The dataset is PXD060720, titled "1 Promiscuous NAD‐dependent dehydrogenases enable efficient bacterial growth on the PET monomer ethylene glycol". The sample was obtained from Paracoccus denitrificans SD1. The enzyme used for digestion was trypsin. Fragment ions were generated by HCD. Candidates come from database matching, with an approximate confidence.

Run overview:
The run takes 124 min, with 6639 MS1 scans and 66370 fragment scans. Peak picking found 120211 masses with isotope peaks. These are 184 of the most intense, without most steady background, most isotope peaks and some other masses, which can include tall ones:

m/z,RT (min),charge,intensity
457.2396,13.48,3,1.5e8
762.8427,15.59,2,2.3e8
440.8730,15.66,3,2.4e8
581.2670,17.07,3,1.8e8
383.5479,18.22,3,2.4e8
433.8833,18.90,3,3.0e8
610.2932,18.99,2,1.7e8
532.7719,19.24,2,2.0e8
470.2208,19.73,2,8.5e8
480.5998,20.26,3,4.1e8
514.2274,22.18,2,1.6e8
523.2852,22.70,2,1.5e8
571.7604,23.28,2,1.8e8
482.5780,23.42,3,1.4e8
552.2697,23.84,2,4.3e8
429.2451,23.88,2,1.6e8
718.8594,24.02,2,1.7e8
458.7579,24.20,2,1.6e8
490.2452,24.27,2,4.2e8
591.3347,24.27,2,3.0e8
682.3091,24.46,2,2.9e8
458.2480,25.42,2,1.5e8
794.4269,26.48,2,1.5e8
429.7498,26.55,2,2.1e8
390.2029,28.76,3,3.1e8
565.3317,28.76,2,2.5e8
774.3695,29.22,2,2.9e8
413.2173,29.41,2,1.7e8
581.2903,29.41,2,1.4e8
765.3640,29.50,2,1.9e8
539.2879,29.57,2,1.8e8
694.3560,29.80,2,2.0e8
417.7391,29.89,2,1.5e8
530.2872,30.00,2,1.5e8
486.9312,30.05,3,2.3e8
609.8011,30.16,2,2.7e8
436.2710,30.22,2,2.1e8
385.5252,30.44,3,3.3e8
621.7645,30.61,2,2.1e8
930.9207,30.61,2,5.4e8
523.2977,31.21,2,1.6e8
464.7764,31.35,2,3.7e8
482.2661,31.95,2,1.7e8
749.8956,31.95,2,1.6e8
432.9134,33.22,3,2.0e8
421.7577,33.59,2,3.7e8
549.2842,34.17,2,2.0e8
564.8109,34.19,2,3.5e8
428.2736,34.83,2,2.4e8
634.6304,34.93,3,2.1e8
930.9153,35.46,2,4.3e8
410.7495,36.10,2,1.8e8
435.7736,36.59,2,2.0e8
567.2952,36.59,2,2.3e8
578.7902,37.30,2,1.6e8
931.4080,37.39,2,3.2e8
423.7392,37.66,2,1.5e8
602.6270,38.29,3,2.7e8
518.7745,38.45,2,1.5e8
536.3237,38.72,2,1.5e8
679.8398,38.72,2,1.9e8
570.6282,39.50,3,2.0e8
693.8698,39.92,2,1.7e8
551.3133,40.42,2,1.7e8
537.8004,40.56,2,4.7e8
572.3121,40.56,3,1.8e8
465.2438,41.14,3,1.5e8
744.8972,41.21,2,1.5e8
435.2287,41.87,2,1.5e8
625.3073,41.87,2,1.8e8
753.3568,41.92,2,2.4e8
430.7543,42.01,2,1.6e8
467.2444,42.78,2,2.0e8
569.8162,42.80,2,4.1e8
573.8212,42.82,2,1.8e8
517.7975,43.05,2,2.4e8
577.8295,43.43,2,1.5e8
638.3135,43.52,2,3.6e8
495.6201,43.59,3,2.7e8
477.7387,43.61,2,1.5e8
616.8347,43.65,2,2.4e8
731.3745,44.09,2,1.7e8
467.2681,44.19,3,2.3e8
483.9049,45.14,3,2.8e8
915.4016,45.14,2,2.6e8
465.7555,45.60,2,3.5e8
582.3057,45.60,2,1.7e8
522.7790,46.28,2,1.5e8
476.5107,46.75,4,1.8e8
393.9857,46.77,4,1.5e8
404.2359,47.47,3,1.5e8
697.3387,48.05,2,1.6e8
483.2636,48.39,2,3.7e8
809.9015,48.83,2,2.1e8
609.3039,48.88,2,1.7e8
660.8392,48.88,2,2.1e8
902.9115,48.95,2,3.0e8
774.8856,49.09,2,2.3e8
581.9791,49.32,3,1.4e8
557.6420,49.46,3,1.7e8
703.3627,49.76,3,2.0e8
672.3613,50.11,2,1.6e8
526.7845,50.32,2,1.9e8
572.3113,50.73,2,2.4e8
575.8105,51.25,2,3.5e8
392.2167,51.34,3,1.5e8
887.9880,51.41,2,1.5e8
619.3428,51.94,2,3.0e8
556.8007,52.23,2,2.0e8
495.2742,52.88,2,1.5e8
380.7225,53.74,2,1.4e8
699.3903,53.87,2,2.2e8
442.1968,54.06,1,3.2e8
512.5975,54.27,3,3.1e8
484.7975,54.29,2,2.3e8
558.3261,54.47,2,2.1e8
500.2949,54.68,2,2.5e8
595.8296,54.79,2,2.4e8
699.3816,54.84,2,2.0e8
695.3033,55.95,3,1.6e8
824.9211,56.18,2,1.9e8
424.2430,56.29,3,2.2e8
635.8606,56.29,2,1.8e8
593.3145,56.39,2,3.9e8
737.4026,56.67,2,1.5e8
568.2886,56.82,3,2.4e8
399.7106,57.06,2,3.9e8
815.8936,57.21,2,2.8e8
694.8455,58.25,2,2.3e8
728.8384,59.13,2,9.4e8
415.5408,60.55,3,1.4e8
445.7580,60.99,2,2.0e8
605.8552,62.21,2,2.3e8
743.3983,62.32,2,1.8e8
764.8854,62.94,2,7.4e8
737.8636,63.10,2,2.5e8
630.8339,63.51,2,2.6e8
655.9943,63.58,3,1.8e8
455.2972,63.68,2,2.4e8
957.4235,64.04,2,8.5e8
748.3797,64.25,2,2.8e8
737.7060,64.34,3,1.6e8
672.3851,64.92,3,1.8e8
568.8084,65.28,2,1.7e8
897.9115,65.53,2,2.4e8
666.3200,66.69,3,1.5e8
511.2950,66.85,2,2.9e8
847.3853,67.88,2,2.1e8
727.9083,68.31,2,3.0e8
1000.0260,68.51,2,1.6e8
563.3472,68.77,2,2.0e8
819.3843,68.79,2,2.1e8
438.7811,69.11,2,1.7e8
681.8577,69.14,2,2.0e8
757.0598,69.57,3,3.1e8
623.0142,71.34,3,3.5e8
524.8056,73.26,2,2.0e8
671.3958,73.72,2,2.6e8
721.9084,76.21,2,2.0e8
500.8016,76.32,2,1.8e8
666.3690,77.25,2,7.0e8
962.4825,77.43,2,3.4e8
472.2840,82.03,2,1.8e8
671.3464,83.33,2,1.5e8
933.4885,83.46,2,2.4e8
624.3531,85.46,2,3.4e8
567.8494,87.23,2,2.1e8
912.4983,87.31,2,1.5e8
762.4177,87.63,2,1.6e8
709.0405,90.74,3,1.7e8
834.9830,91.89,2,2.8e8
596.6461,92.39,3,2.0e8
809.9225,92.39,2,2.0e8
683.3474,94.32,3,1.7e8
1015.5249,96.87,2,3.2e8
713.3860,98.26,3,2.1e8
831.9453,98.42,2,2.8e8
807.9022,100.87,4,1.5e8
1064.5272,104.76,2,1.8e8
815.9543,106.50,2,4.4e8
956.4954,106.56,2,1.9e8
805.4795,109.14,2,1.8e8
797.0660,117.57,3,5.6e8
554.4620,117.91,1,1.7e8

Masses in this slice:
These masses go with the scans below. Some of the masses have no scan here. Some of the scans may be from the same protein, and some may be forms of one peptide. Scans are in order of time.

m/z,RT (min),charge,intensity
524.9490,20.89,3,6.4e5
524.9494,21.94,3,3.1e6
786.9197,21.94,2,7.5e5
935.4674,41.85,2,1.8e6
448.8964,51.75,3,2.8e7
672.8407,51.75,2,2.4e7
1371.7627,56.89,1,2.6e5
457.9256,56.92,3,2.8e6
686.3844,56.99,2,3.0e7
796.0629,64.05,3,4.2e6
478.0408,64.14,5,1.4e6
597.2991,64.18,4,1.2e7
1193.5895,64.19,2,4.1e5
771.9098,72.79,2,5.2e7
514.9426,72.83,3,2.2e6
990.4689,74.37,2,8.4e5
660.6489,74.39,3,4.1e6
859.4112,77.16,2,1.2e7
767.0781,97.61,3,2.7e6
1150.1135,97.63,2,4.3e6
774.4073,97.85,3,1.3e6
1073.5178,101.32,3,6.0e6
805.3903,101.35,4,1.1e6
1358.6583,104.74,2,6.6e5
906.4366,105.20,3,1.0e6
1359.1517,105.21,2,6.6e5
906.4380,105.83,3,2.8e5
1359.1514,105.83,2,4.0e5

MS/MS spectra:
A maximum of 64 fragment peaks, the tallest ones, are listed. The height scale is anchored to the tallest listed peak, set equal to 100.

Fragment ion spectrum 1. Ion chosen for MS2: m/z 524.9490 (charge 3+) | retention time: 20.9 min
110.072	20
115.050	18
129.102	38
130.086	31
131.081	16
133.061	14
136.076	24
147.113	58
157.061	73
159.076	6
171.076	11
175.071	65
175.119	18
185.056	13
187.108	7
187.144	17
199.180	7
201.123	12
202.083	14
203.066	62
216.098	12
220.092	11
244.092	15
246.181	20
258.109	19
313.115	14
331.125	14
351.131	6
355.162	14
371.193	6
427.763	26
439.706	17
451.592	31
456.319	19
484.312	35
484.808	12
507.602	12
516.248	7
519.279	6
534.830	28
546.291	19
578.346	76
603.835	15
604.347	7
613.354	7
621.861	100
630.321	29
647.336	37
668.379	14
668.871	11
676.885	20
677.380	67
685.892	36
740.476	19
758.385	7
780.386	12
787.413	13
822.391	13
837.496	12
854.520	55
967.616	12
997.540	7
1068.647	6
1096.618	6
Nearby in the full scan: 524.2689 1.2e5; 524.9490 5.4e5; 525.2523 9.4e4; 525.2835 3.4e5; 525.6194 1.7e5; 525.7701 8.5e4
Possible sequences:
#1 SN[+0.9840]QSSTINQRPLVK [high, 98%]
Labelled peaks: 129.102 = y1-H2O+; 130.086 = y1-NH3+; 147.113 = y1+; 175.071 = a2+; 185.056 = b2-H2O+; 203.066 = b2+; 216.098 = internal QS; 244.092 = internal N[+0.9840]Q; 246.181 = y2+; 313.115 = b3-H2O+; 331.125 = b3+; 427.763 = y7++; 456.319 = y4+; 519.279 = parent-NH3+++; 534.830 = y9++; 578.346 = y10++; 613.354 = y11-NH3++; 621.861 = y11++; 676.885 = y12-H2O++; 677.380 = y12-NH3++; 685.892 = y12++; 740.476 = y6+; 837.496 = y7-NH3+; 854.520 = y7+; 1068.647 = y9+

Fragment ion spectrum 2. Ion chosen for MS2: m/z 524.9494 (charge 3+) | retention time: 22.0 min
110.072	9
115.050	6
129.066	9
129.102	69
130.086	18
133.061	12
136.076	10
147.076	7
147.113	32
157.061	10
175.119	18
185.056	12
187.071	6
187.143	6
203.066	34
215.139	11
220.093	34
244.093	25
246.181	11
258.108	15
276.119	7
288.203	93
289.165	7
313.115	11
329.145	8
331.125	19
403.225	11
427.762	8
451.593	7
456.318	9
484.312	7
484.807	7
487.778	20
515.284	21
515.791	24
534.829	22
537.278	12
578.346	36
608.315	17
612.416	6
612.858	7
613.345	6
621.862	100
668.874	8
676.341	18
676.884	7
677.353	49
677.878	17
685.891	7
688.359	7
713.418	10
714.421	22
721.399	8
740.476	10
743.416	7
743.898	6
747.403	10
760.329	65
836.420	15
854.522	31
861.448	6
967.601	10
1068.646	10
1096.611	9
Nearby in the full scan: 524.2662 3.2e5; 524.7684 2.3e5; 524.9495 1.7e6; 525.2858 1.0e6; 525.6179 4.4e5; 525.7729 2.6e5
Same precursor as scan 1. The peaks in common include scan 1's y6+, y7+, y7++, y9+, y9++, y10++, y11++ and y12++.
Possible sequences:
#1 SN[+0.9840]QSSTINQRPLVK [high, 98%]
Labelled peaks: 129.102 = y1-H2O+; 130.086 = y1-NH3+; 147.113 = y1+; 185.056 = b2-H2O+; 203.066 = b2+; 246.181 = y2+; 258.108 = internal SST-H2O; 276.119 = internal SST; 313.115 = b3-H2O+; 331.125 = b3+; 427.762 = y7++; 456.318 = y4+; 534.829 = y9++; 578.346 = y10++; 612.416 = y5+; 612.858 = y11-H2O++; 613.345 = y11-NH3++; 621.862 = y11++; 676.884 = y12-H2O++; 685.891 = y12++; 740.476 = y6+; 854.522 = y7+; 967.601 = y8+; 1068.646 = y9+

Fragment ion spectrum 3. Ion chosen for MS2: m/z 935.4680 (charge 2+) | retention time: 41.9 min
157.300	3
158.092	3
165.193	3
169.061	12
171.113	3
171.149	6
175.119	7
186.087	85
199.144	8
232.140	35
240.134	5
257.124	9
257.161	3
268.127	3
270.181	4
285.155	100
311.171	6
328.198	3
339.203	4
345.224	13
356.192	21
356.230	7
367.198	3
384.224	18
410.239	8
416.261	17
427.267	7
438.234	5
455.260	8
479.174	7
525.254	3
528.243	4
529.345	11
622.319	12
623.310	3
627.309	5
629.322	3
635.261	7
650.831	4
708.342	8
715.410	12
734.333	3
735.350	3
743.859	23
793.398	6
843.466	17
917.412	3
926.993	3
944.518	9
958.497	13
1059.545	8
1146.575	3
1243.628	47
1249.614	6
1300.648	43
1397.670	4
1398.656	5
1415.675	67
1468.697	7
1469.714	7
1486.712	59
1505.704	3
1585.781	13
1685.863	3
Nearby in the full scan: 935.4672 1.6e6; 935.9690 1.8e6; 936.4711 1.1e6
Possible sequences:
#1 GQVVADGPSTDQGELAIGR [high, 99%]
Labelled peaks: 158.092 = a2+; 169.061 = b2-NH3+; 171.113 = internal VA; 171.149 = internal VV-CO; 175.119 = y1+; 186.087 = b2+; 199.144 = internal VV; 232.140 = y2+; 257.161 = a3+; 268.127 = b3-NH3+; 270.181 = internal VVA; 285.155 = b3+; 328.198 = y3-NH3+; 345.224 = y3+; 356.230 = a4+; 367.198 = b4-NH3+; 384.224 = b4+; 416.261 = y4+; 427.267 = a5+; 438.234 = b5-NH3+; 455.260 = b5+; 529.345 = y5+; 622.319 = y12++; 627.309 = b7+; 650.831 = y13++; 708.342 = y14++; 715.410 = y7+; 735.350 = y15-NH3++; 743.859 = y15++; 793.398 = y16++; 843.466 = y8+; 958.497 = y9+; 1059.545 = y10+; 1146.575 = y11+; 1243.628 = y12+; 1300.648 = y13+; 1397.670 = y14-H2O+; 1398.656 = y14-NH3+; 1415.675 = y14+; 1468.697 = y15-H2O+; 1486.712 = y15+; 1585.781 = y16+

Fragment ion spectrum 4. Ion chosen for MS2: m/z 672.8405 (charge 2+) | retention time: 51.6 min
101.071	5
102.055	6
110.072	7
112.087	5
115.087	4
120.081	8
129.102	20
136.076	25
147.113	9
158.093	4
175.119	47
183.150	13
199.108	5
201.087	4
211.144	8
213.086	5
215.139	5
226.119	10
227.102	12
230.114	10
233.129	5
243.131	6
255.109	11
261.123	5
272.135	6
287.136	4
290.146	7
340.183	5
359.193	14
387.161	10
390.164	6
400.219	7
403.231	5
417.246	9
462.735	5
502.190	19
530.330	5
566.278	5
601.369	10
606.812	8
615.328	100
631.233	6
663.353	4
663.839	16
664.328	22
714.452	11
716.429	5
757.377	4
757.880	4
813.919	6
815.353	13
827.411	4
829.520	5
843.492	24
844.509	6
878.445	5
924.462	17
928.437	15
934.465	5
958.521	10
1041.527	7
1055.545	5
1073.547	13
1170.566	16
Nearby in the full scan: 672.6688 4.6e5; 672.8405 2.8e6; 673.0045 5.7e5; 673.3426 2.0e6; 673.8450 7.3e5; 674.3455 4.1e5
Possible sequences:
#1 DRDDELAILER [high, 99%]
Labelled peaks: 102.055 = immonium E; 112.087 = immonium R-NH3; 158.093 = y1-NH3+; 175.119 = y1+; 255.109 = b2-NH3+; 272.135 = b2+; 287.136 = y2-NH3+; 387.161 = b3+; 400.219 = y3-NH3+; 417.246 = y3+; 502.190 = b4+; 530.330 = y4+; 601.369 = y5+; 606.812 = y10-NH3++; 615.328 = y10++; 631.233 = b5+; 663.839 = parent-H2O++; 664.328 = parent-NH3++; 714.452 = y6+; 815.353 = b7+; 843.492 = y7+; 928.437 = b8+; 958.521 = y8+; 1041.527 = b9+; 1055.545 = y9-H2O+; 1073.547 = y9+; 1170.566 = b10+

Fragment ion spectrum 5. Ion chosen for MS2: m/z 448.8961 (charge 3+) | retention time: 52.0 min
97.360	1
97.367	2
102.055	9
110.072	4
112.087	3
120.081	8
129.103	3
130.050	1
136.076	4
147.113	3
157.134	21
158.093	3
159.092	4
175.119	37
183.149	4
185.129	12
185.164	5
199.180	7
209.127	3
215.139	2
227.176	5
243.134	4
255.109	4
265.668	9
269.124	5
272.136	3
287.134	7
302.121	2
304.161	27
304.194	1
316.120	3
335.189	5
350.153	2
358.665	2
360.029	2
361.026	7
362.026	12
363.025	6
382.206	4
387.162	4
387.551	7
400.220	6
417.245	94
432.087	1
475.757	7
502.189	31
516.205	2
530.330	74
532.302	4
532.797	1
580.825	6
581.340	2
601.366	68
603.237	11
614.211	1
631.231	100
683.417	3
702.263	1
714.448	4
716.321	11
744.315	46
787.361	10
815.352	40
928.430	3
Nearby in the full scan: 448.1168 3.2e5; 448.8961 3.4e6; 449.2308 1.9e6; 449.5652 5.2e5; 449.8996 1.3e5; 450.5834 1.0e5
The same neutral mass as scan 4, at another charge and at about the same time. Recurring here: that scan's b5+, b7+, b8+, y1+, y3+, y4+, y5+ and y6+.
Possible sequences:
#1 DRDDELAILER [high, 99%]
Labelled peaks: 102.055 = immonium E; 112.087 = immonium R-NH3; 157.134 = internal LA-CO; 158.093 = y1-NH3+; 175.119 = y1+; 185.129 = internal LA; 199.180 = internal IL-CO; 209.127 = y3++; 215.139 = internal EL-CO; 227.176 = internal IL; 243.134 = internal EL; 255.109 = b2-NH3+; 265.668 = y4++; 272.136 = b2+; 287.134 = y2-NH3+; 304.161 = y2+; 316.120 = b5++; 387.162 = b3+; 400.220 = y3-NH3+; 417.245 = y3+; 502.189 = b4+; 516.205 = internal RDDE; 530.330 = y4+; 601.366 = y5+; 603.237 = a5+; 614.211 = b5-NH3+; 631.231 = b5+; 714.448 = y6+; 716.321 = a6+; 744.315 = b6+; 787.361 = a7+; 815.352 = b7+; 928.430 = b8+

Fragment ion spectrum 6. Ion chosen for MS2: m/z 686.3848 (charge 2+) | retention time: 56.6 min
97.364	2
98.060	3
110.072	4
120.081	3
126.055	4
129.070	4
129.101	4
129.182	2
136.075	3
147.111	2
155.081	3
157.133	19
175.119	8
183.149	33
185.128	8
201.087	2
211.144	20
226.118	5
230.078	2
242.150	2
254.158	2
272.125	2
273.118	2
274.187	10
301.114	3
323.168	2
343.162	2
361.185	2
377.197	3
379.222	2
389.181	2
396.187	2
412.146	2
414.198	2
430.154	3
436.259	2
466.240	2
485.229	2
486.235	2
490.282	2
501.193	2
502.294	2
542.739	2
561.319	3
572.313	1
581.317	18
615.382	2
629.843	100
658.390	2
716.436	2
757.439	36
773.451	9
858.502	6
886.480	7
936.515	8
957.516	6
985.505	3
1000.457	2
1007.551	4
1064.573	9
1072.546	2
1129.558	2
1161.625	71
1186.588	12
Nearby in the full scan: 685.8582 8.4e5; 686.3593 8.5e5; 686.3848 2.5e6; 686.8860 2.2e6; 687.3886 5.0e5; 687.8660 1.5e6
Possible sequences:
#1 LPPGAYGTIVEVR [high, 99%]
Labelled peaks: 136.075 = immonium Y; 155.081 = internal PG; 175.119 = y1+; 183.149 = a2+; 211.144 = b2+; 226.118 = internal PGA; 274.187 = y2+; 389.181 = internal PGAY; 436.259 = b5+; 486.235 = internal PPGAY; 502.294 = y4+; 572.313 = y11-H2O++; 581.317 = y11++; 615.382 = y5+; 629.843 = y12++; 716.436 = y6+; 773.451 = y7+; 936.515 = y8+; 1007.551 = y9+; 1064.573 = y10+; 1161.625 = y11+

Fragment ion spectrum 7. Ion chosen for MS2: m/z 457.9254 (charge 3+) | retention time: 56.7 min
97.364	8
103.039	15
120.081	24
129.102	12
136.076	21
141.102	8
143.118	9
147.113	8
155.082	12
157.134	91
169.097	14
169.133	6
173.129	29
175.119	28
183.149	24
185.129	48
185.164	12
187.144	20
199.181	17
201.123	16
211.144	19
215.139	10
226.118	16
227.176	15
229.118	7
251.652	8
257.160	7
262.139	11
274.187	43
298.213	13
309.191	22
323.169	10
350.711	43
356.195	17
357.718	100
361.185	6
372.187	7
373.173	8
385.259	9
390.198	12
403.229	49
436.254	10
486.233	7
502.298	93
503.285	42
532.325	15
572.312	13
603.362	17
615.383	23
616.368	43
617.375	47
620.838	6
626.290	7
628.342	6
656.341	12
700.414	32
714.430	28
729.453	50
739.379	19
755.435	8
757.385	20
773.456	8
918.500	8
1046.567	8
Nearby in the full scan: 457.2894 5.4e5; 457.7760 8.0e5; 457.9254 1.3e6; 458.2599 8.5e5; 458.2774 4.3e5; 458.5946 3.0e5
The same neutral mass as scan 6, at another charge and at about the same time. The peaks in common include that scan's b2+, b5+, y1+, y2+, y4+, y5+ and y7+.
Possible sequences:
#1 LPPGAYGTIVEVR [high, 99%]
Labelled peaks: 136.076 = immonium Y; 175.119 = y1+; 183.149 = a2+; 211.144 = b2+; 226.118 = internal PGA; 251.652 = y4++; 257.160 = y2-NH3+; 274.187 = y2+; 323.169 = internal PPGA; 403.229 = y3+; 436.254 = b5+; 486.233 = internal PPGAY; 502.298 = y4+; 572.312 = y11-H2O++; 615.383 = y5+; 620.838 = y12-H2O++; 628.342 = a7+; 656.341 = b7+; 739.379 = b8-H2O+; 755.435 = y7-H2O+; 757.385 = b8+; 773.456 = y7+; 918.500 = y8-H2O+; 1046.567 = y10-H2O+
Probably mixed in: ALLLLQDK, 2+, precursor 457.29. Ions: 147.113 = y1+; 185.129 = b2+; 262.139 = y2+; 298.213 = b3+; 390.198 = y3+; 503.285 = y4+; 616.368 = y5+; 729.453 = y6+

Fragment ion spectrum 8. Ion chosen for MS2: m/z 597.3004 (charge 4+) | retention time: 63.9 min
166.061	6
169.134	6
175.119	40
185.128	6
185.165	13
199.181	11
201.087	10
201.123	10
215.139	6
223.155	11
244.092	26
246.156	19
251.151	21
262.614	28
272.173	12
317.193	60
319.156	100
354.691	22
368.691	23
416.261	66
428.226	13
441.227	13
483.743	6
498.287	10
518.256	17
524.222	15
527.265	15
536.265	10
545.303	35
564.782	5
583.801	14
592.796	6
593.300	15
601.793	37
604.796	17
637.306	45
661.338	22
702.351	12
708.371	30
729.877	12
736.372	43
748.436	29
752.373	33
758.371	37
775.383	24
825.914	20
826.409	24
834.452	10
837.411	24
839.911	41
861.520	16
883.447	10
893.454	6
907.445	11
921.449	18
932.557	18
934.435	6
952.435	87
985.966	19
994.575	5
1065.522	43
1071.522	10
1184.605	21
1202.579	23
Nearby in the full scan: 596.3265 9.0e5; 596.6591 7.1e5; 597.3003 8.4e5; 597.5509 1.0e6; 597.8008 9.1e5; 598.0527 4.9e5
Possible sequences:
#1 IHRDDVFTSIHIDEYEVAAR [high, 99%]
Labelled peaks: 175.119 = y1+; 201.123 = internal SI; 223.155 = a2+; 246.156 = y2+; 251.151 = b2+; 317.193 = y3+; 319.156 = b5++; 354.691 = y6++; 368.691 = b6++; 416.261 = y4+; 441.227 = b11+++; 483.743 = b8-H2O++; 524.222 = internal HRDD; 527.265 = b9-H2O++; 536.265 = b9++; 545.303 = y5+; 583.801 = b10-H2O++; 601.793 = y10++; 637.306 = b5+; 661.338 = b11++; 708.371 = y6+; 736.372 = b6+; 752.373 = y13++; 758.371 = y19+++; 825.914 = y14++; 826.409 = y14++ iso1; 837.411 = y7+; 839.911 = b14++; 883.447 = b7+; 921.449 = b15++; 934.435 = y8-H2O+; 952.435 = y8+; 985.966 = b16++; 1065.522 = y9+; 1071.522 = b9+; 1184.605 = b10+; 1202.579 = y10+

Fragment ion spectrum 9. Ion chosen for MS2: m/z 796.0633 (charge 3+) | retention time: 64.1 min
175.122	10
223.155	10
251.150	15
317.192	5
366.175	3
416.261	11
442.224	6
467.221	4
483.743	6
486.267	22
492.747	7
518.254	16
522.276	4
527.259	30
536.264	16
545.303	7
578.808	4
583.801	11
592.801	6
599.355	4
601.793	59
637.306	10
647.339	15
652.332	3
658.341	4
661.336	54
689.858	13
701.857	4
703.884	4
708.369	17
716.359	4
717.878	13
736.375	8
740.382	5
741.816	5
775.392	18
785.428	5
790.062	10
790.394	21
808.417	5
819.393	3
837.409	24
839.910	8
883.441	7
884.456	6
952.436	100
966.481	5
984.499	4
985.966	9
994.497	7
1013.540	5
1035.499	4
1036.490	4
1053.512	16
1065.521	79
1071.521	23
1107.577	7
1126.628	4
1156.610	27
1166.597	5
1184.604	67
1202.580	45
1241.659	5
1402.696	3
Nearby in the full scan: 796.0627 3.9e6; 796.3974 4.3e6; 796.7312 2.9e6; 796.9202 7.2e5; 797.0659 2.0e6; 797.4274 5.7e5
The same neutral mass as scan 8, at another charge and at about the same time. Shared peaks include that scan's y4+, y5+, y6+, y7+, y8+, y9+, y10+ and y10++.
Possible sequences:
#1 IHRDDVFTSIHIDEYEVAAR [high, 99%]
Labelled peaks: 223.155 = a2+; 251.150 = b2+; 317.192 = y3+; 366.175 = internal HID; 416.261 = y4+; 442.224 = b7++; 483.743 = b8-H2O++; 492.747 = b8++; 522.276 = b4+; 527.259 = b9-H2O++; 536.264 = b9++; 545.303 = y5+; 583.801 = b10-H2O++; 592.801 = b10++; 601.793 = y10++; 637.306 = b5+; 652.332 = b11-H2O++; 658.341 = y11++; 661.336 = b11++; 701.857 = y12++; 708.369 = y6+; 717.878 = b12++; 736.375 = b6+; 775.392 = b13++; 790.062 = parent-H2O+++; 790.394 = parent-NH3+++; 819.393 = y7-H2O+; 837.409 = y7+; 839.910 = b14++; 883.441 = b7+; 952.436 = y8+; 966.481 = b8-H2O+; 985.966 = b16++; 1035.499 = b17++; 1053.512 = b9-H2O+; 1065.521 = y9+; 1071.521 = b9+; 1156.610 = a10+; 1166.597 = b10-H2O+; 1184.604 = b10+; 1202.580 = y10+; 1402.696 = y12+

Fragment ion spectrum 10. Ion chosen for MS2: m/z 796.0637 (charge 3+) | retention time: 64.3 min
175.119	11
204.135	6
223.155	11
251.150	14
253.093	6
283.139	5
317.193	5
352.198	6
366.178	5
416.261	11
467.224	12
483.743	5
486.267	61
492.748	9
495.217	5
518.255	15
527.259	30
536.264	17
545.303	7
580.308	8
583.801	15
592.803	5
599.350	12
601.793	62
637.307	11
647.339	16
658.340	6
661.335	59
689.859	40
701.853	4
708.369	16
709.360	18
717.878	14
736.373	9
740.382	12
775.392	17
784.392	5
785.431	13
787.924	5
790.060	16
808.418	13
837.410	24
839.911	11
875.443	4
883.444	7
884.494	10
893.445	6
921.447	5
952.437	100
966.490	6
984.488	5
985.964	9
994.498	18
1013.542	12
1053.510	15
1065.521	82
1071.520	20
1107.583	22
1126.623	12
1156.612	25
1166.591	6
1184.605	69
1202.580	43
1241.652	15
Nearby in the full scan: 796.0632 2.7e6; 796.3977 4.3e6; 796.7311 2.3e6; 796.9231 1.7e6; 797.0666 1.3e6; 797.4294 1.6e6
The same precursor as scan 9 and at about the same time. Shared peaks include that scan's y6+, y7+, y8+, y9+, y10+, y10++, y11++ and y12++.
Possible sequences:
#1 IHRDDVFTSIHIDEYEVAAR [high, 99%]
Labelled peaks: 175.119 = y1+; 223.155 = a2+; 251.150 = b2+; 317.193 = y3+; 366.178 = internal HID; 416.261 = y4+; 483.743 = b8-H2O++; 492.748 = b8++; 495.217 = internal HIDE; 527.259 = b9-H2O++; 536.264 = b9++; 545.303 = y5+; 583.801 = b10-H2O++; 592.803 = b10++; 601.793 = y10++; 637.307 = b5+; 658.340 = y11++; 661.335 = b11++; 701.853 = y12++; 708.369 = y6+; 709.360 = b12-NH3++; 717.878 = b12++; 736.373 = b6+; 775.392 = b13++; 790.060 = parent-H2O+++; 837.410 = y7+; 839.911 = b14++; 875.443 = y15++; 883.444 = b7+; 921.447 = b15++; 952.437 = y8+; 984.488 = b8+; 985.964 = b16++; 1053.510 = b9-H2O+; 1065.521 = y9+; 1071.520 = b9+; 1156.612 = a10+; 1166.591 = b10-H2O+; 1184.605 = b10+; 1202.580 = y10+

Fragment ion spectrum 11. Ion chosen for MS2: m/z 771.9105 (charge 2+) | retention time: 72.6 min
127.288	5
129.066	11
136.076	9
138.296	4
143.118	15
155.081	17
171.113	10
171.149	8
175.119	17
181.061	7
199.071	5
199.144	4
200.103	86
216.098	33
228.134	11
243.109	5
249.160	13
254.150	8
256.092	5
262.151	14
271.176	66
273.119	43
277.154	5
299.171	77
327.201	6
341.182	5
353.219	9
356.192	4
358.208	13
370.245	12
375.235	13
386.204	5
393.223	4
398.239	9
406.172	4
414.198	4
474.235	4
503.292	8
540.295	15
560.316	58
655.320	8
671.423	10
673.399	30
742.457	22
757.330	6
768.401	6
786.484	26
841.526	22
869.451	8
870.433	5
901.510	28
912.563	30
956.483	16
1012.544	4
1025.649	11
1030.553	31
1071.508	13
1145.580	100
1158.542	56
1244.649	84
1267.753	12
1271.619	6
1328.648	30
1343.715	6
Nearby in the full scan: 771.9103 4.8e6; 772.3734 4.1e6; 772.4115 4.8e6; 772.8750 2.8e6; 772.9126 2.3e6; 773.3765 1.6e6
Possible sequences:
#1 AGAVVDEDLLGQLSR [high, 99%]
Labelled peaks: 129.066 = b2+; 143.118 = internal AV-CO; 171.113 = internal AV; 171.149 = internal VV-CO; 175.119 = y1+; 199.144 = internal VV; 200.103 = b3+; 228.134 = internal GAV; 262.151 = y2+; 271.176 = a4+; 299.171 = b4+; 327.201 = internal GAVV; 358.208 = y3-NH3+; 370.245 = a5+; 375.235 = y3+; 398.239 = b5+; 503.292 = y4+; 560.316 = y5+; 673.399 = y6+; 757.330 = b8+; 786.484 = y7+; 901.510 = y8+; 1012.544 = y9-H2O+; 1030.553 = y9+; 1145.580 = y10+; 1244.649 = y11+; 1343.715 = y12+
Probably mixed in: SQGISDSTLDFAFR, 2+, precursor 772.37. Ions: 216.098 = b2+; 273.119 = b3+; 386.204 = b4+; 393.223 = y3+; 540.295 = y4+; 655.320 = y5+; 768.401 = y6+; 869.451 = y7+; 956.483 = y8+; 1071.508 = y9+; 1158.542 = y10+; 1271.619 = y11+; 1328.648 = y12+

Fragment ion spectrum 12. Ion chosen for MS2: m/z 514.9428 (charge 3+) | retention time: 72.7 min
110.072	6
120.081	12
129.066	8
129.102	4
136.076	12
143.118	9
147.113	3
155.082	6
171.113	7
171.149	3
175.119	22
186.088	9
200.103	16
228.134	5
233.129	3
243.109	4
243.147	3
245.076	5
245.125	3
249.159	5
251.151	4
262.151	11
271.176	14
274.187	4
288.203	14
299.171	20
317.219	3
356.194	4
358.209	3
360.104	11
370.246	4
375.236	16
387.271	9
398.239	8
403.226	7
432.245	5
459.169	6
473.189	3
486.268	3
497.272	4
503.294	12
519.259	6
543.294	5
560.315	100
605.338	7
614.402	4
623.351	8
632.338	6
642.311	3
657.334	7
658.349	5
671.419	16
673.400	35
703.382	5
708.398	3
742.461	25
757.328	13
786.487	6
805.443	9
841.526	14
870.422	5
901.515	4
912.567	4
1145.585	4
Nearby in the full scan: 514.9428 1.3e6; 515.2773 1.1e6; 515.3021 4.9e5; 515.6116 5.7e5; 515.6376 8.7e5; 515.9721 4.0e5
Same neutral mass as scan 11, in a different charge state and at about the same time. Shared peaks include scan 11's y2+, y3+, y4+, y5+, y6+, y7+, y8+ and y10+.
Possible sequences:
#1 AGAVVDEDLLGQLSR [high, 99%]
Labelled peaks: 129.066 = b2+; 143.118 = internal AV-CO; 171.113 = internal AV; 175.119 = y1+; 186.088 = internal GQ; 200.103 = b3+; 228.134 = internal GAV; 243.147 = y4-H2O++; 245.076 = internal DE; 245.125 = y2-NH3+; 262.151 = y2+; 271.176 = a4+; 299.171 = b4+; 358.209 = y3-NH3+; 360.104 = internal DED; 370.246 = a5+; 375.236 = y3+; 398.239 = b5+; 459.169 = internal VDED; 473.189 = internal DEDL; 486.268 = y4-NH3+; 503.294 = y4+; 543.294 = y5-NH3+; 560.315 = y5+; 642.311 = b7+; 673.400 = y6+; 786.487 = y7+; 870.422 = b9+; 901.515 = y8+; 1145.585 = y10+
Probably mixed in: LYGGQLAVAGNIIVR, 3+, precursor 515.30. Ions: 274.187 = y2+; 387.271 = y3+; 519.259 = b5+; 614.402 = y5+; 632.338 = b6+; 671.419 = y6+; 703.382 = b7+; 742.461 = y7+; 841.526 = y8+; 912.567 = y9+

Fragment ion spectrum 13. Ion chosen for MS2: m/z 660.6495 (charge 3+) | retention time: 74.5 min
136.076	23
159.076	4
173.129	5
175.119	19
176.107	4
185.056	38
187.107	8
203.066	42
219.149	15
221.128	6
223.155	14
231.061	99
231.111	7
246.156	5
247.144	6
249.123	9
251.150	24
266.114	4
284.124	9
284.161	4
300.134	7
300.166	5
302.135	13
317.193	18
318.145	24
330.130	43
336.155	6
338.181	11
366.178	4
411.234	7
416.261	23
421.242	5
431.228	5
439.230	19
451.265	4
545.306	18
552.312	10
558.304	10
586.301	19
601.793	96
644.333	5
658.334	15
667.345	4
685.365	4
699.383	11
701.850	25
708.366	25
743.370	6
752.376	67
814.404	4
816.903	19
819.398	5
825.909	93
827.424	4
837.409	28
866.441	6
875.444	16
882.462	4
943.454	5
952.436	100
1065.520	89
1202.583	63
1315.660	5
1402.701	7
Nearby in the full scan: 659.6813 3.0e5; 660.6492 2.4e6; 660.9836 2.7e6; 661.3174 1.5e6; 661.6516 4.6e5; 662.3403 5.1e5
Relative to scan 9, this peptide measures about 406.24 Da lighter. The peaks in common include that scan's y7+, y8+, y9+, y10+, y10++, y11++, y12+ and y12++. Shifted by that mass: that scan's b5+ to 231.061 (b2+ here), b6+ to 330.130 (b3+ here).
Possible sequences:
#1 DDVFTSIHIDEYEVAAR [high, 99%]
Labelled peaks: 136.076 = immonium Y; 175.119 = y1+; 203.066 = a2+; 219.149 = internal VF-CO; 221.128 = internal FT-CO; 223.155 = internal IH-CO; 231.061 = b2+; 231.111 = internal FT-H2O; 246.156 = y2+; 247.144 = internal VF; 249.123 = internal FT; 251.150 = internal IH; 300.166 = y3-NH3+; 302.135 = a3+; 317.193 = y3+; 318.145 = internal FTS-H2O; 330.130 = b3+; 336.155 = internal FTS; 338.181 = internal SIH; 366.178 = internal HID; 416.261 = y4+; 439.230 = internal TSIH; 451.265 = internal SIHI; 545.306 = y5+; 601.793 = y10++; 658.334 = y11++; 701.850 = y12++; 708.366 = y6+; 743.370 = y13-H2O++; 752.376 = y13++; 816.903 = y14-H2O++; 819.398 = y7-H2O+; 825.909 = y14++; 837.409 = y7+; 866.441 = y15-H2O++; 875.444 = y15++; 952.436 = y8+; 1065.520 = y9+; 1202.583 = y10+; 1315.660 = y11+; 1402.701 = y12+

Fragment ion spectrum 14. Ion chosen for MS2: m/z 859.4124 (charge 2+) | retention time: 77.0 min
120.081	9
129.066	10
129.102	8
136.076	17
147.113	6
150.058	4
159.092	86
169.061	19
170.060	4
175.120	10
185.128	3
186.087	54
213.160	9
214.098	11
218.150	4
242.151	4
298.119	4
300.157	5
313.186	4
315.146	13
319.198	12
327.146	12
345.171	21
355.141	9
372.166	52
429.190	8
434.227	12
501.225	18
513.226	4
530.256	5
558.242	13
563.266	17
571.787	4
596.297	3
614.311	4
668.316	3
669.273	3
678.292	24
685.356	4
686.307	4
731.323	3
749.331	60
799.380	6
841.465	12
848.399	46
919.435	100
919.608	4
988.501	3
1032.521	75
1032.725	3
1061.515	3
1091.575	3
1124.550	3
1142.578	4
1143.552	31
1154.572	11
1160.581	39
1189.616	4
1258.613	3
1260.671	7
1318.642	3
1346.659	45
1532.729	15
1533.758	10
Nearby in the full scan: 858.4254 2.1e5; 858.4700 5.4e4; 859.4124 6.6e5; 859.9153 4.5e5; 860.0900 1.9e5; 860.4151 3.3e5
Possible sequences:
#1 GQWWQLAVADEDTAK [high, 99%]
Labelled peaks: 129.102 = y1-H2O+; 147.113 = y1+; 159.092 = immonium W; 169.061 = b2-NH3+; 185.128 = internal LA; 186.087 = b2+; 218.150 = y2+; 242.151 = internal QL; 313.186 = internal QLA; 315.146 = internal QW; 319.198 = y3+; 355.141 = b3-NH3+; 372.166 = b3+; 434.227 = y4+; 501.225 = internal QWW; 558.242 = b4+; 563.266 = y5+; 571.787 = y11-H2O++; 614.311 = internal WWQL; 669.273 = b5-NH3+; 678.292 = y6+; 686.307 = b5+; 731.323 = y7-H2O+; 749.331 = y7+; 799.380 = b6+; 848.399 = y8+; 919.435 = y9+; 1032.521 = y10+; 1142.578 = y11-H2O+; 1143.552 = y11-NH3+; 1160.581 = y11+; 1346.659 = y12+; 1532.729 = y13+

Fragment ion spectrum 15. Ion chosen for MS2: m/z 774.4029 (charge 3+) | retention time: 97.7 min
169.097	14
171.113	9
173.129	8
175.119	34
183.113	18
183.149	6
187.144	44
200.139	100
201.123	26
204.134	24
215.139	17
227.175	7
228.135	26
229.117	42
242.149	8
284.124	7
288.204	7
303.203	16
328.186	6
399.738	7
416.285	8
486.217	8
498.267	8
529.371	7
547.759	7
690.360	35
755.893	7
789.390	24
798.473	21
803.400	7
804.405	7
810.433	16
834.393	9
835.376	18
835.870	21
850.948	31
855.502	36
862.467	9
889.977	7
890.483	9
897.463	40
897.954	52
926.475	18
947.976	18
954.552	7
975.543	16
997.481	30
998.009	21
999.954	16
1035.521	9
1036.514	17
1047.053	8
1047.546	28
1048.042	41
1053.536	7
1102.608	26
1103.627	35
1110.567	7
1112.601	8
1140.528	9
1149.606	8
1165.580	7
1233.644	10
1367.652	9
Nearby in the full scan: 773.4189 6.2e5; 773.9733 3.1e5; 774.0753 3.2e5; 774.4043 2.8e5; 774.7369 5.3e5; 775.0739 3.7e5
Possible sequences:
#1 NLDEAGIVYIGAEVGPGDILVGK + a sodium ion in place of a proton (+21.982 Da) (site open) [low, 40%]
Labelled peaks: 200.139 = a2+; 204.134 = y2+; 228.135 = b2+; 242.149 = internal AGI; 303.203 = y3+; 399.738 = y8++; 416.285 = y4+; 529.371 = y5+; 798.473 = y8+; 855.502 = y9+; 889.977 = y18++; 890.483 = y18++ iso1; 954.552 = y10+; 1047.546 = y21++; 1048.042 = y21++ iso1; 1233.644 = y13+; 1367.652 = b13+

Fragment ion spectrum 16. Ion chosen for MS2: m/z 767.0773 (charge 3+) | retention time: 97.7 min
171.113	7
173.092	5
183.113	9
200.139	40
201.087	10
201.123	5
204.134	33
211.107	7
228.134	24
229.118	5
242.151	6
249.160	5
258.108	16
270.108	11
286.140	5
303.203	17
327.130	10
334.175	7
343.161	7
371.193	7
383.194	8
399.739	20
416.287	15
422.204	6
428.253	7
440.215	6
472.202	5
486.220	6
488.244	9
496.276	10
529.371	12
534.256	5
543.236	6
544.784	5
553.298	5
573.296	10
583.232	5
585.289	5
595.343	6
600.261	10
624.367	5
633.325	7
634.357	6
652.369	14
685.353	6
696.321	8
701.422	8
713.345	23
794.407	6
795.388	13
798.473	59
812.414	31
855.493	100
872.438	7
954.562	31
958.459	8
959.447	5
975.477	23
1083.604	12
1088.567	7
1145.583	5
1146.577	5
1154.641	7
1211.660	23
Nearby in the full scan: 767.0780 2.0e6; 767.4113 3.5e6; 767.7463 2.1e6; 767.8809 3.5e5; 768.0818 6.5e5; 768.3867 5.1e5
Possible sequences:
#1 NLDEAGIVYIGAEVGPGDILVGK [high, 99%]
Labelled peaks: 171.113 = internal GI; 173.092 = internal EA-CO; 200.139 = a2+; 201.087 = internal EA; 201.123 = internal LD-CO; 204.134 = y2+; 211.107 = b2-NH3+; 228.134 = b2+; 229.118 = internal LD; 242.151 = internal AGI; 258.108 = internal EAG; 270.108 = internal PGD; 286.140 = internal EVG; 303.203 = y3+; 327.130 = internal GPGD; 334.175 = internal YIG; 343.161 = b3+; 371.193 = internal EAGI; 383.194 = internal EVGP; 399.739 = y8++; 416.287 = y4+; 428.253 = y9++; 472.202 = b4+; 496.276 = internal PGDIL; 529.371 = y5+; 543.236 = b5+; 583.232 = b6-NH3+; 595.343 = internal PGDILV; 600.261 = b6+; 685.353 = a7+; 696.321 = b7-NH3+; 701.422 = y7+; 713.345 = b7+; 794.407 = b8-H2O+; 795.388 = b8-NH3+; 798.473 = y8+; 812.414 = b8+; 855.493 = y9+; 954.562 = y10+; 958.459 = b9-NH3+; 975.477 = b9+; 1083.604 = y11+; 1088.567 = b10+; 1145.583 = b11+; 1146.577 = b11+ iso1; 1154.641 = y12+; 1211.660 = y13+

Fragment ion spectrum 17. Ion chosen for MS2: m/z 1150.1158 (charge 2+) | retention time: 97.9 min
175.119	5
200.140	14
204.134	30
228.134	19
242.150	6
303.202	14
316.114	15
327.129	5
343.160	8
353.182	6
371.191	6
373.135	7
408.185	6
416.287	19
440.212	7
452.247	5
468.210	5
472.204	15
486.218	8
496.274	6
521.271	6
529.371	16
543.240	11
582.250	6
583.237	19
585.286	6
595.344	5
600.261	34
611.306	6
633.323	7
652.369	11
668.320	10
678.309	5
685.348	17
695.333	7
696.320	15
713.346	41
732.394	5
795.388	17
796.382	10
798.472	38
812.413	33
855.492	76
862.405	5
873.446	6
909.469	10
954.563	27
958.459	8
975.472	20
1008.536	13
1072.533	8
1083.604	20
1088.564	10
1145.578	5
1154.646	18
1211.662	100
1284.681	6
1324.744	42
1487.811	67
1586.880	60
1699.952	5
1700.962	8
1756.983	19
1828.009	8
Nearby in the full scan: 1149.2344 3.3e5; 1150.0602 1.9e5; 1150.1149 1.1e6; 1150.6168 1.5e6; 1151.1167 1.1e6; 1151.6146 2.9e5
Same neutral mass as scan 16, at another charge and at about the same time. Shared peaks include scan 16's y4+, y5+, y8+, y9+, y10+, y11+, y12+ and y13+.
Possible sequences:
#1 NLDEAGIVYIGAEVGPGDILVGK [high, 99%]
Labelled peaks: 200.140 = a2+; 204.134 = y2+; 228.134 = b2+; 242.150 = internal AGI; 303.202 = y3+; 316.114 = internal DEA; 327.129 = internal GPGD; 343.160 = b3+; 371.191 = internal EAGI; 373.135 = internal DEAG; 416.287 = y4+; 472.204 = b4+; 496.274 = internal PGDIL; 529.371 = y5+; 543.240 = b5+; 582.250 = b6-H2O+; 583.237 = b6-NH3+; 595.344 = internal PGDILV; 600.261 = b6+; 685.348 = a7+; 695.333 = b7-H2O+; 696.320 = b7-NH3+; 713.346 = b7+; 795.388 = b8-NH3+; 798.472 = y8+; 812.413 = b8+; 855.492 = y9+; 954.563 = y10+; 958.459 = b9-NH3+; 975.472 = b9+; 1083.604 = y11+; 1088.564 = b10+; 1145.578 = b11+; 1154.646 = y12+; 1211.662 = y13+; 1324.744 = y14+; 1487.811 = y15+; 1586.880 = y16+; 1699.952 = y17+; 1700.962 = y17+ iso1; 1756.983 = y18+; 1828.009 = y19+

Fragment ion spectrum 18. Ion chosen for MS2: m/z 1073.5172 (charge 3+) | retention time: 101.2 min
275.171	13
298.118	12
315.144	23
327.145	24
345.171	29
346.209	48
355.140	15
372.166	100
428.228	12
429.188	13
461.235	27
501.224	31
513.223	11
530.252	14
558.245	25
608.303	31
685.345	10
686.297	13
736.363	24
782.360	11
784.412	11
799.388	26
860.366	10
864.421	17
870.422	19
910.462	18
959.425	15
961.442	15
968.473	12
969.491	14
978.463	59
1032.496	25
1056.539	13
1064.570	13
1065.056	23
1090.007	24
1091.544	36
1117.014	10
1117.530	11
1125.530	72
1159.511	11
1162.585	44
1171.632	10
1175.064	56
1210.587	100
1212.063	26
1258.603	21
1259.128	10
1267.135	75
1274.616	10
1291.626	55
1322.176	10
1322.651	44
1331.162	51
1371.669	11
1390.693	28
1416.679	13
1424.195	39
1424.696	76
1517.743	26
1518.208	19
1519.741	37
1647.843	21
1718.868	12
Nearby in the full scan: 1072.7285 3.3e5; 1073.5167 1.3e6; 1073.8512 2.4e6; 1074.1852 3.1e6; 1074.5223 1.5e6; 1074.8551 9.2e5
Compared with scan 14, the neutral mass is about 1500.72 Da heavier. The peaks in common include scan 14's b3+, b4+, b5+ and b6+. Moved by the same mass: that scan's y1+ to 1647.843 (y14+ here), y2+ to 1718.868 (y15+ here).
Possible sequences:
#1 GQWWQLAVADEDTAKEVEALNQQFDAQK [high, 99%]
Labelled peaks: 275.171 = y2+; 315.144 = internal QW; 346.209 = y3+; 355.140 = b3-NH3+; 372.166 = b3+; 428.228 = internal WQL; 461.235 = y4+; 501.224 = internal QWW; 530.252 = a4+; 558.245 = b4+; 608.303 = y5+; 686.297 = b5+; 736.363 = y6+; 782.360 = b6-NH3+; 799.388 = b6+; 864.421 = y7+; 870.422 = b7+; 910.462 = y16++; 961.442 = y8-NH3+; 969.491 = b8+; 978.463 = y8+; 1032.496 = y18++; 1090.007 = y19++; 1091.544 = y9+; 1117.014 = y20-NH3++; 1125.530 = y20++; 1162.585 = y10+; 1175.064 = y21++; 1210.587 = y22++; 1258.603 = y23-NH3++; 1267.135 = y23++; 1291.626 = y11+; 1322.651 = y24-NH3++; 1331.162 = y24++; 1390.693 = y12+; 1424.195 = y25++; 1424.696 = y25++ iso1; 1519.741 = y13+; 1647.843 = y14+; 1718.868 = y15+

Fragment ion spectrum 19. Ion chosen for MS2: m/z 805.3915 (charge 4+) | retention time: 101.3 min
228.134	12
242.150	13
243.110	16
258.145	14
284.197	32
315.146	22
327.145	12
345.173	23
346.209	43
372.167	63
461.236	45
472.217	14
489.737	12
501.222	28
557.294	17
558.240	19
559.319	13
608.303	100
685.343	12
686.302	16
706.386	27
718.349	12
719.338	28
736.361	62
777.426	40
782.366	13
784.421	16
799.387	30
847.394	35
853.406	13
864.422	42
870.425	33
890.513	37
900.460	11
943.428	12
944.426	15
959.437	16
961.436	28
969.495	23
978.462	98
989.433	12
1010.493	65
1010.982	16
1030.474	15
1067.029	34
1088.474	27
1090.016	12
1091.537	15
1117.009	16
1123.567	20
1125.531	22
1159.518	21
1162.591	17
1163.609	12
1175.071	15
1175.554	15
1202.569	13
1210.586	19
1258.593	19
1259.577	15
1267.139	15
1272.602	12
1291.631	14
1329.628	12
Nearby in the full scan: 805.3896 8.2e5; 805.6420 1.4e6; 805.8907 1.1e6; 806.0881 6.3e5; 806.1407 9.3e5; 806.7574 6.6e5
The same neutral mass as scan 18, at another charge and at about the same time. The peaks in common include that scan's y9+, y10+, y11+, y19++, y20++, y21++, y22++ and y23++.
Possible sequences:
#1 GQWWQLAVADEDTAKEVEALNQQFDAQK [high, 99%]
Labelled peaks: 228.134 = internal LN; 242.150 = internal QL; 243.110 = internal NQ; 258.145 = y2-NH3+; 284.197 = internal LAV; 315.146 = internal QW; 346.209 = y3+; 372.167 = b3+; 461.236 = y4+; 489.737 = y8++; 501.222 = internal QWW; 558.240 = b4+; 608.303 = y5+; 686.302 = b5+; 718.349 = y6-H2O+; 719.338 = y6-NH3+; 736.361 = y6+; 782.366 = b6-NH3+; 799.387 = b6+; 847.394 = y7-NH3+; 853.406 = b7-NH3+; 864.422 = y7+; 870.425 = b7+; 961.436 = y8-NH3+; 969.495 = b8+; 978.462 = y8+; 1090.016 = y19++; 1091.537 = y9+; 1117.009 = y20-NH3++; 1125.531 = y20++; 1162.591 = y10+; 1175.071 = y21++; 1210.586 = y22++; 1267.139 = y23++; 1291.631 = y11+

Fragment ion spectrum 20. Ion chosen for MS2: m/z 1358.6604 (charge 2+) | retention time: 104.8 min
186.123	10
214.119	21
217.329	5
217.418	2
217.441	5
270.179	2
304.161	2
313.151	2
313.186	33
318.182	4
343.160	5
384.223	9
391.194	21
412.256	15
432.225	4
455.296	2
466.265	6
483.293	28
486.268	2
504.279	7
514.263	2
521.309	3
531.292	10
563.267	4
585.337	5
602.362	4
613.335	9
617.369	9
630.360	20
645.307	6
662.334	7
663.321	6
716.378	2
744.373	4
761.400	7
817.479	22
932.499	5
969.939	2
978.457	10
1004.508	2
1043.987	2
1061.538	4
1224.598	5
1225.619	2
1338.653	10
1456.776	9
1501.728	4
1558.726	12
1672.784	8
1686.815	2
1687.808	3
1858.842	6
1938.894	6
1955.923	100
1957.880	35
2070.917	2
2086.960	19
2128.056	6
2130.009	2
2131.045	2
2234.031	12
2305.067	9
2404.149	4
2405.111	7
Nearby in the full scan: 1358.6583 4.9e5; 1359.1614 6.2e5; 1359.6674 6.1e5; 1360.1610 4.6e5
Possible sequences:
#1 NVVVAFMPWNGYNYEDSILISER [high, 99%]
Labelled peaks: 186.123 = a2+; 214.119 = b2+; 270.179 = internal VVA; 304.161 = y2+; 313.186 = b3+; 318.182 = internal VAF; 391.194 = y3+; 412.256 = b4+; 455.296 = a5+; 466.265 = b5-NH3+; 483.293 = b5+; 486.268 = y4-H2O+; 504.279 = y4+; 613.335 = b6-NH3+; 617.369 = y5+; 630.360 = b6+; 744.373 = b7-NH3+; 761.400 = b7+; 817.479 = y7+; 932.499 = y8+; 969.939 = y16-NH3++; 978.457 = y16++; 1043.987 = y17++; 1061.538 = y9+; 1224.598 = y10+; 1338.653 = y11+; 1501.728 = y12+; 1558.726 = y13+; 1672.784 = y14+; 1858.842 = y15+; 1938.894 = y16-NH3+; 1955.923 = y16+; 2086.960 = y17+; 2234.031 = y18+; 2305.067 = y19+; 2404.149 = y20+

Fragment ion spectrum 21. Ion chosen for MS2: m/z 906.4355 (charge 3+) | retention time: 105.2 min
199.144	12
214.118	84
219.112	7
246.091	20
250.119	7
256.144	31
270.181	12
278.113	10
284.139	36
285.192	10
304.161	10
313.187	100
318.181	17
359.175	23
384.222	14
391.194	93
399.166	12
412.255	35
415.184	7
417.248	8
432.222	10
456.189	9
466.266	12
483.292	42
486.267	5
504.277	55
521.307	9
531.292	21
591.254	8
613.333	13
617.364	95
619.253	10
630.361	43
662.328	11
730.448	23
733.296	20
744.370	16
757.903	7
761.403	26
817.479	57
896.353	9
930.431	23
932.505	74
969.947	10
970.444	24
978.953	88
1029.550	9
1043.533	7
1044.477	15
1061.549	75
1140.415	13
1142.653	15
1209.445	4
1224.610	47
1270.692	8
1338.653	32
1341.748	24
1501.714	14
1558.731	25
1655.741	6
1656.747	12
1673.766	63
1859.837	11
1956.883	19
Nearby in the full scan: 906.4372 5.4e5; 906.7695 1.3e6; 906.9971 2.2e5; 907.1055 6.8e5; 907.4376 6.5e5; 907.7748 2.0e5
Against scan 20, this peptide measures about 0.98 Da heavier. The peaks in common include scan 20's y5+, y7+, y8+, y9+, y10+, y11+, y12+ and y13+. Moved by the same mass, divided by the ion's charge: scan 20's y14+ to 1673.766, y15+ to 1859.837, y16+ to 1956.883, y16++ to 978.953, y17++ to 1044.477.
Possible sequences:
#1 NVVVAFMPWN[+0.9840]GYNYEDSILISER [high, 98%]
Labelled peaks: 199.144 = internal VV; 214.118 = b2+; 219.112 = internal AF; 250.119 = internal YN-CO; 256.144 = internal PW-CO; 270.181 = internal VVA; 278.113 = internal YN; 284.139 = internal PW; 285.192 = a3+; 304.161 = y2+; 313.187 = b3+; 318.181 = internal VAF; 391.194 = y3+; 399.166 = internal PWN[+0.9840]; 412.255 = b4+; 417.248 = internal VVAF; 456.189 = internal PWN[+0.9840]G; 466.266 = b5-NH3+; 483.292 = b5+; 486.267 = y4-H2O+; 504.277 = y4+; 613.333 = b6-NH3+; 617.364 = y5+; 619.253 = internal PWN[+0.9840]GY; 630.361 = b6+; 730.448 = y6+; 733.296 = internal PWN[+0.9840]GYN; 744.370 = b7-NH3+; 761.403 = b7+; 817.479 = y7+; 930.431 = y15++; 932.505 = y8+; 969.947 = y16-H2O++; 970.444 = y16-NH3++; 978.953 = y16++; 1043.533 = y9-H2O+; 1044.477 = y17++; 1061.549 = y9+; 1224.610 = y10+; 1338.653 = y11+; 1501.714 = y12+; 1558.731 = y13+; 1655.741 = y14-H2O+; 1656.747 = b14+; 1673.766 = y14+; 1859.837 = y15+; 1956.883 = y16+

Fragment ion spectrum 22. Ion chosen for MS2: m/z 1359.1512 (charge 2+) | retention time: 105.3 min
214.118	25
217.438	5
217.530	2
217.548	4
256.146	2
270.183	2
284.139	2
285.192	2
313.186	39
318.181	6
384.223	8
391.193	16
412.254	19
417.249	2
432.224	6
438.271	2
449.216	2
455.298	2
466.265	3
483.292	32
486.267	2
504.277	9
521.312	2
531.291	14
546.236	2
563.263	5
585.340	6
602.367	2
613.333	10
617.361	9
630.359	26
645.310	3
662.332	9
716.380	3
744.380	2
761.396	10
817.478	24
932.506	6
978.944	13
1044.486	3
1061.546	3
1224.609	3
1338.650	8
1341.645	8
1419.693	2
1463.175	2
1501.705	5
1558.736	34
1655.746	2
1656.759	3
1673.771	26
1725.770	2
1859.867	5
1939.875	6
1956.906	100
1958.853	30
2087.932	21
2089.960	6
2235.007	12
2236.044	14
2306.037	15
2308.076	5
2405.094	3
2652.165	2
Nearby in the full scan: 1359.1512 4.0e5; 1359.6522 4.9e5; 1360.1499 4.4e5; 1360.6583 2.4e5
Same neutral mass as scan 21, in a different charge state and at about the same time. Recurring here: scan 21's y9+, y10+, y11+, y12+, y13+, y14+, y16+ and y16++.
Possible sequences:
#1 NVVVAFMPWN[+0.9840]GYNYEDSILISER [high, 99%]
Labelled peaks: 214.118 = b2+; 256.146 = internal PW-CO; 270.183 = internal VVA; 284.139 = internal PW; 285.192 = a3+; 313.186 = b3+; 318.181 = internal VAF; 391.193 = y3+; 412.254 = b4+; 417.249 = internal VVAF; 455.298 = a5+; 466.265 = b5-NH3+; 483.292 = b5+; 486.267 = y4-H2O+; 504.277 = y4+; 602.367 = a6+; 613.333 = b6-NH3+; 617.361 = y5+; 630.359 = b6+; 744.380 = b7-NH3+; 761.396 = b7+; 817.478 = y7+; 932.506 = y8+; 978.944 = y16++; 1061.546 = y9+; 1224.609 = y10+; 1338.650 = y11+; 1501.705 = y12+; 1558.736 = y13+; 1655.746 = y14-H2O+; 1656.759 = b14+; 1673.771 = y14+; 1939.875 = y16-NH3+; 1956.906 = y16+; 2087.932 = y17+; 2235.007 = y18+; 2306.037 = y19+; 2405.094 = y20+

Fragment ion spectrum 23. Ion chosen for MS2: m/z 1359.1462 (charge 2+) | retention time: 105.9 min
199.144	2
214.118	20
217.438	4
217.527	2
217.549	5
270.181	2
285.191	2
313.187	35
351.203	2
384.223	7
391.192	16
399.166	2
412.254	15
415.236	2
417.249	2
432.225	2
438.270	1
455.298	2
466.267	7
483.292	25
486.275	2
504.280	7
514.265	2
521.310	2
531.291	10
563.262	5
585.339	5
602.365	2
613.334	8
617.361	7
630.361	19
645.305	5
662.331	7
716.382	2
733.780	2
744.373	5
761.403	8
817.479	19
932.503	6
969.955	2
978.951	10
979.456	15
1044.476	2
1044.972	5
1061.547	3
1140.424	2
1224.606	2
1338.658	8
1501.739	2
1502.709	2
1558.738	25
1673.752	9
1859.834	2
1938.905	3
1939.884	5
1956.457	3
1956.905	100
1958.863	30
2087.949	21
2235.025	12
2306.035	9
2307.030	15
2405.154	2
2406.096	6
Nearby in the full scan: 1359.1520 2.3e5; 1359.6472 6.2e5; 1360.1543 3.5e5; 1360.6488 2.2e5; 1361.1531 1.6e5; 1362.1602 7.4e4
Same neutral mass as scan 21, in a different charge state. Recurring here: that scan's y11+, y12+, y13+, y14+, y15+, y16+, y16++ and y17++.
Possible sequences:
#1 NVVVAFMPWN[+0.9840]GYNYEDSILISER [high, 99%]
Labelled peaks: 199.144 = internal VV; 214.118 = b2+; 270.181 = internal VVA; 285.191 = a3+; 313.187 = b3+; 391.192 = y3+; 399.166 = internal PWN[+0.9840]; 412.254 = b4+; 417.249 = internal VVAF; 455.298 = a5+; 466.267 = b5-NH3+; 483.292 = b5+; 486.275 = y4-H2O+; 504.280 = y4+; 602.365 = a6+; 613.334 = b6-NH3+; 617.361 = y5+; 630.361 = b6+; 744.373 = b7-NH3+; 761.403 = b7+; 817.479 = y7+; 932.503 = y8+; 969.955 = y16-H2O++; 978.951 = y16++; 979.456 = y16++ iso1; 1044.476 = y17++; 1061.547 = y9+; 1224.606 = y10+; 1338.658 = y11+; 1501.739 = y12+; 1558.738 = y13+; 1673.752 = y14+; 1859.834 = y15+; 1938.905 = y16-H2O+; 1939.884 = y16-NH3+; 1956.905 = y16+; 2087.949 = y17+; 2235.025 = y18+; 2306.035 = y19+; 2307.030 = y19+ iso1; 2405.154 = y20+

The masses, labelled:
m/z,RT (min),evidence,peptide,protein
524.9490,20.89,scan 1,SN[+0.9840]QSSTINQRPLVK,rpoB
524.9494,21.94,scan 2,SN[+0.9840]QSSTINQRPLVK,rpoB
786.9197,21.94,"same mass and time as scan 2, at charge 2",SN[+0.9840]QSSTINQRPLVK,rpoB
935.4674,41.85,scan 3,GQVVADGPSTDQGELAIGR,rpoB
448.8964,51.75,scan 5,DRDDELAILER,rpoB
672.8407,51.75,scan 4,DRDDELAILER,rpoB
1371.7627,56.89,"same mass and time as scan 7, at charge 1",LPPGAYGTIVEVR,rpoB
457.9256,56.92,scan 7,LPPGAYGTIVEVR,rpoB
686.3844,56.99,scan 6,LPPGAYGTIVEVR,rpoB
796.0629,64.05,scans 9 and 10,IHRDDVFTSIHIDEYEVAAR,rpoB
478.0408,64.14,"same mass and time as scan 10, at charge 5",IHRDDVFTSIHIDEYEVAAR,rpoB
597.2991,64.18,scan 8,IHRDDVFTSIHIDEYEVAAR,rpoB
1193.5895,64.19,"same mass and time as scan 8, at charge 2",IHRDDVFTSIHIDEYEVAAR,rpoB
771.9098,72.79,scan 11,AGAVVDEDLLGQLSR,rpoB
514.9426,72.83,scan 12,AGAVVDEDLLGQLSR,rpoB
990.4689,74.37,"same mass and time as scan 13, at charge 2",DDVFTSIHIDEYEVAAR,rpoB
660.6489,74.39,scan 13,DDVFTSIHIDEYEVAAR,rpoB
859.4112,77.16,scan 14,GQWWQLAVADEDTAK,rpoB
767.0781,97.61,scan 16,NLDEAGIVYIGAEVGPGDILVGK,rpoB
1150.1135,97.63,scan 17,NLDEAGIVYIGAEVGPGDILVGK,rpoB
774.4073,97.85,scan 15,NLDEAGIVYIGAEVGPGDILVGK with a sodium ion in place of a proton (+21.982 Da); the site is not settled (only a guess),"rpoB, if the peptide is right"
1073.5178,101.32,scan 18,GQWWQLAVADEDTAKEVEALNQQFDAQK,rpoB
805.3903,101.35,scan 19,GQWWQLAVADEDTAKEVEALNQQFDAQK,rpoB
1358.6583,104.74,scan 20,NVVVAFMPWNGYNYEDSILISER,rpoB
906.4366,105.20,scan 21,NVVVAFMPWN[+0.9840]GYNYEDSILISER,rpoB
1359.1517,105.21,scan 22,NVVVAFMPWN[+0.9840]GYNYEDSILISER,rpoB
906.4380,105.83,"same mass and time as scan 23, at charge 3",NVVVAFMPWN[+0.9840]GYNYEDSILISER,rpoB
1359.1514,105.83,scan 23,NVVVAFMPWN[+0.9840]GYNYEDSILISER,rpoB

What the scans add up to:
- Scans 1, 2, 3, 4, 5, 6, 7, 8, 9, 10, 11, 12, 13, 14, 16, 17, 18, 19, 20, 21, 22 and 23: 11 peptides of DNA-directed RNA polymerase subunit beta (rpoB, A1B015). These scans cover residues 782-795, 803-864, 887-909, 943-955, 982-992 and 1016-1058 of its 1382 residues. Scan 15 may belong here too.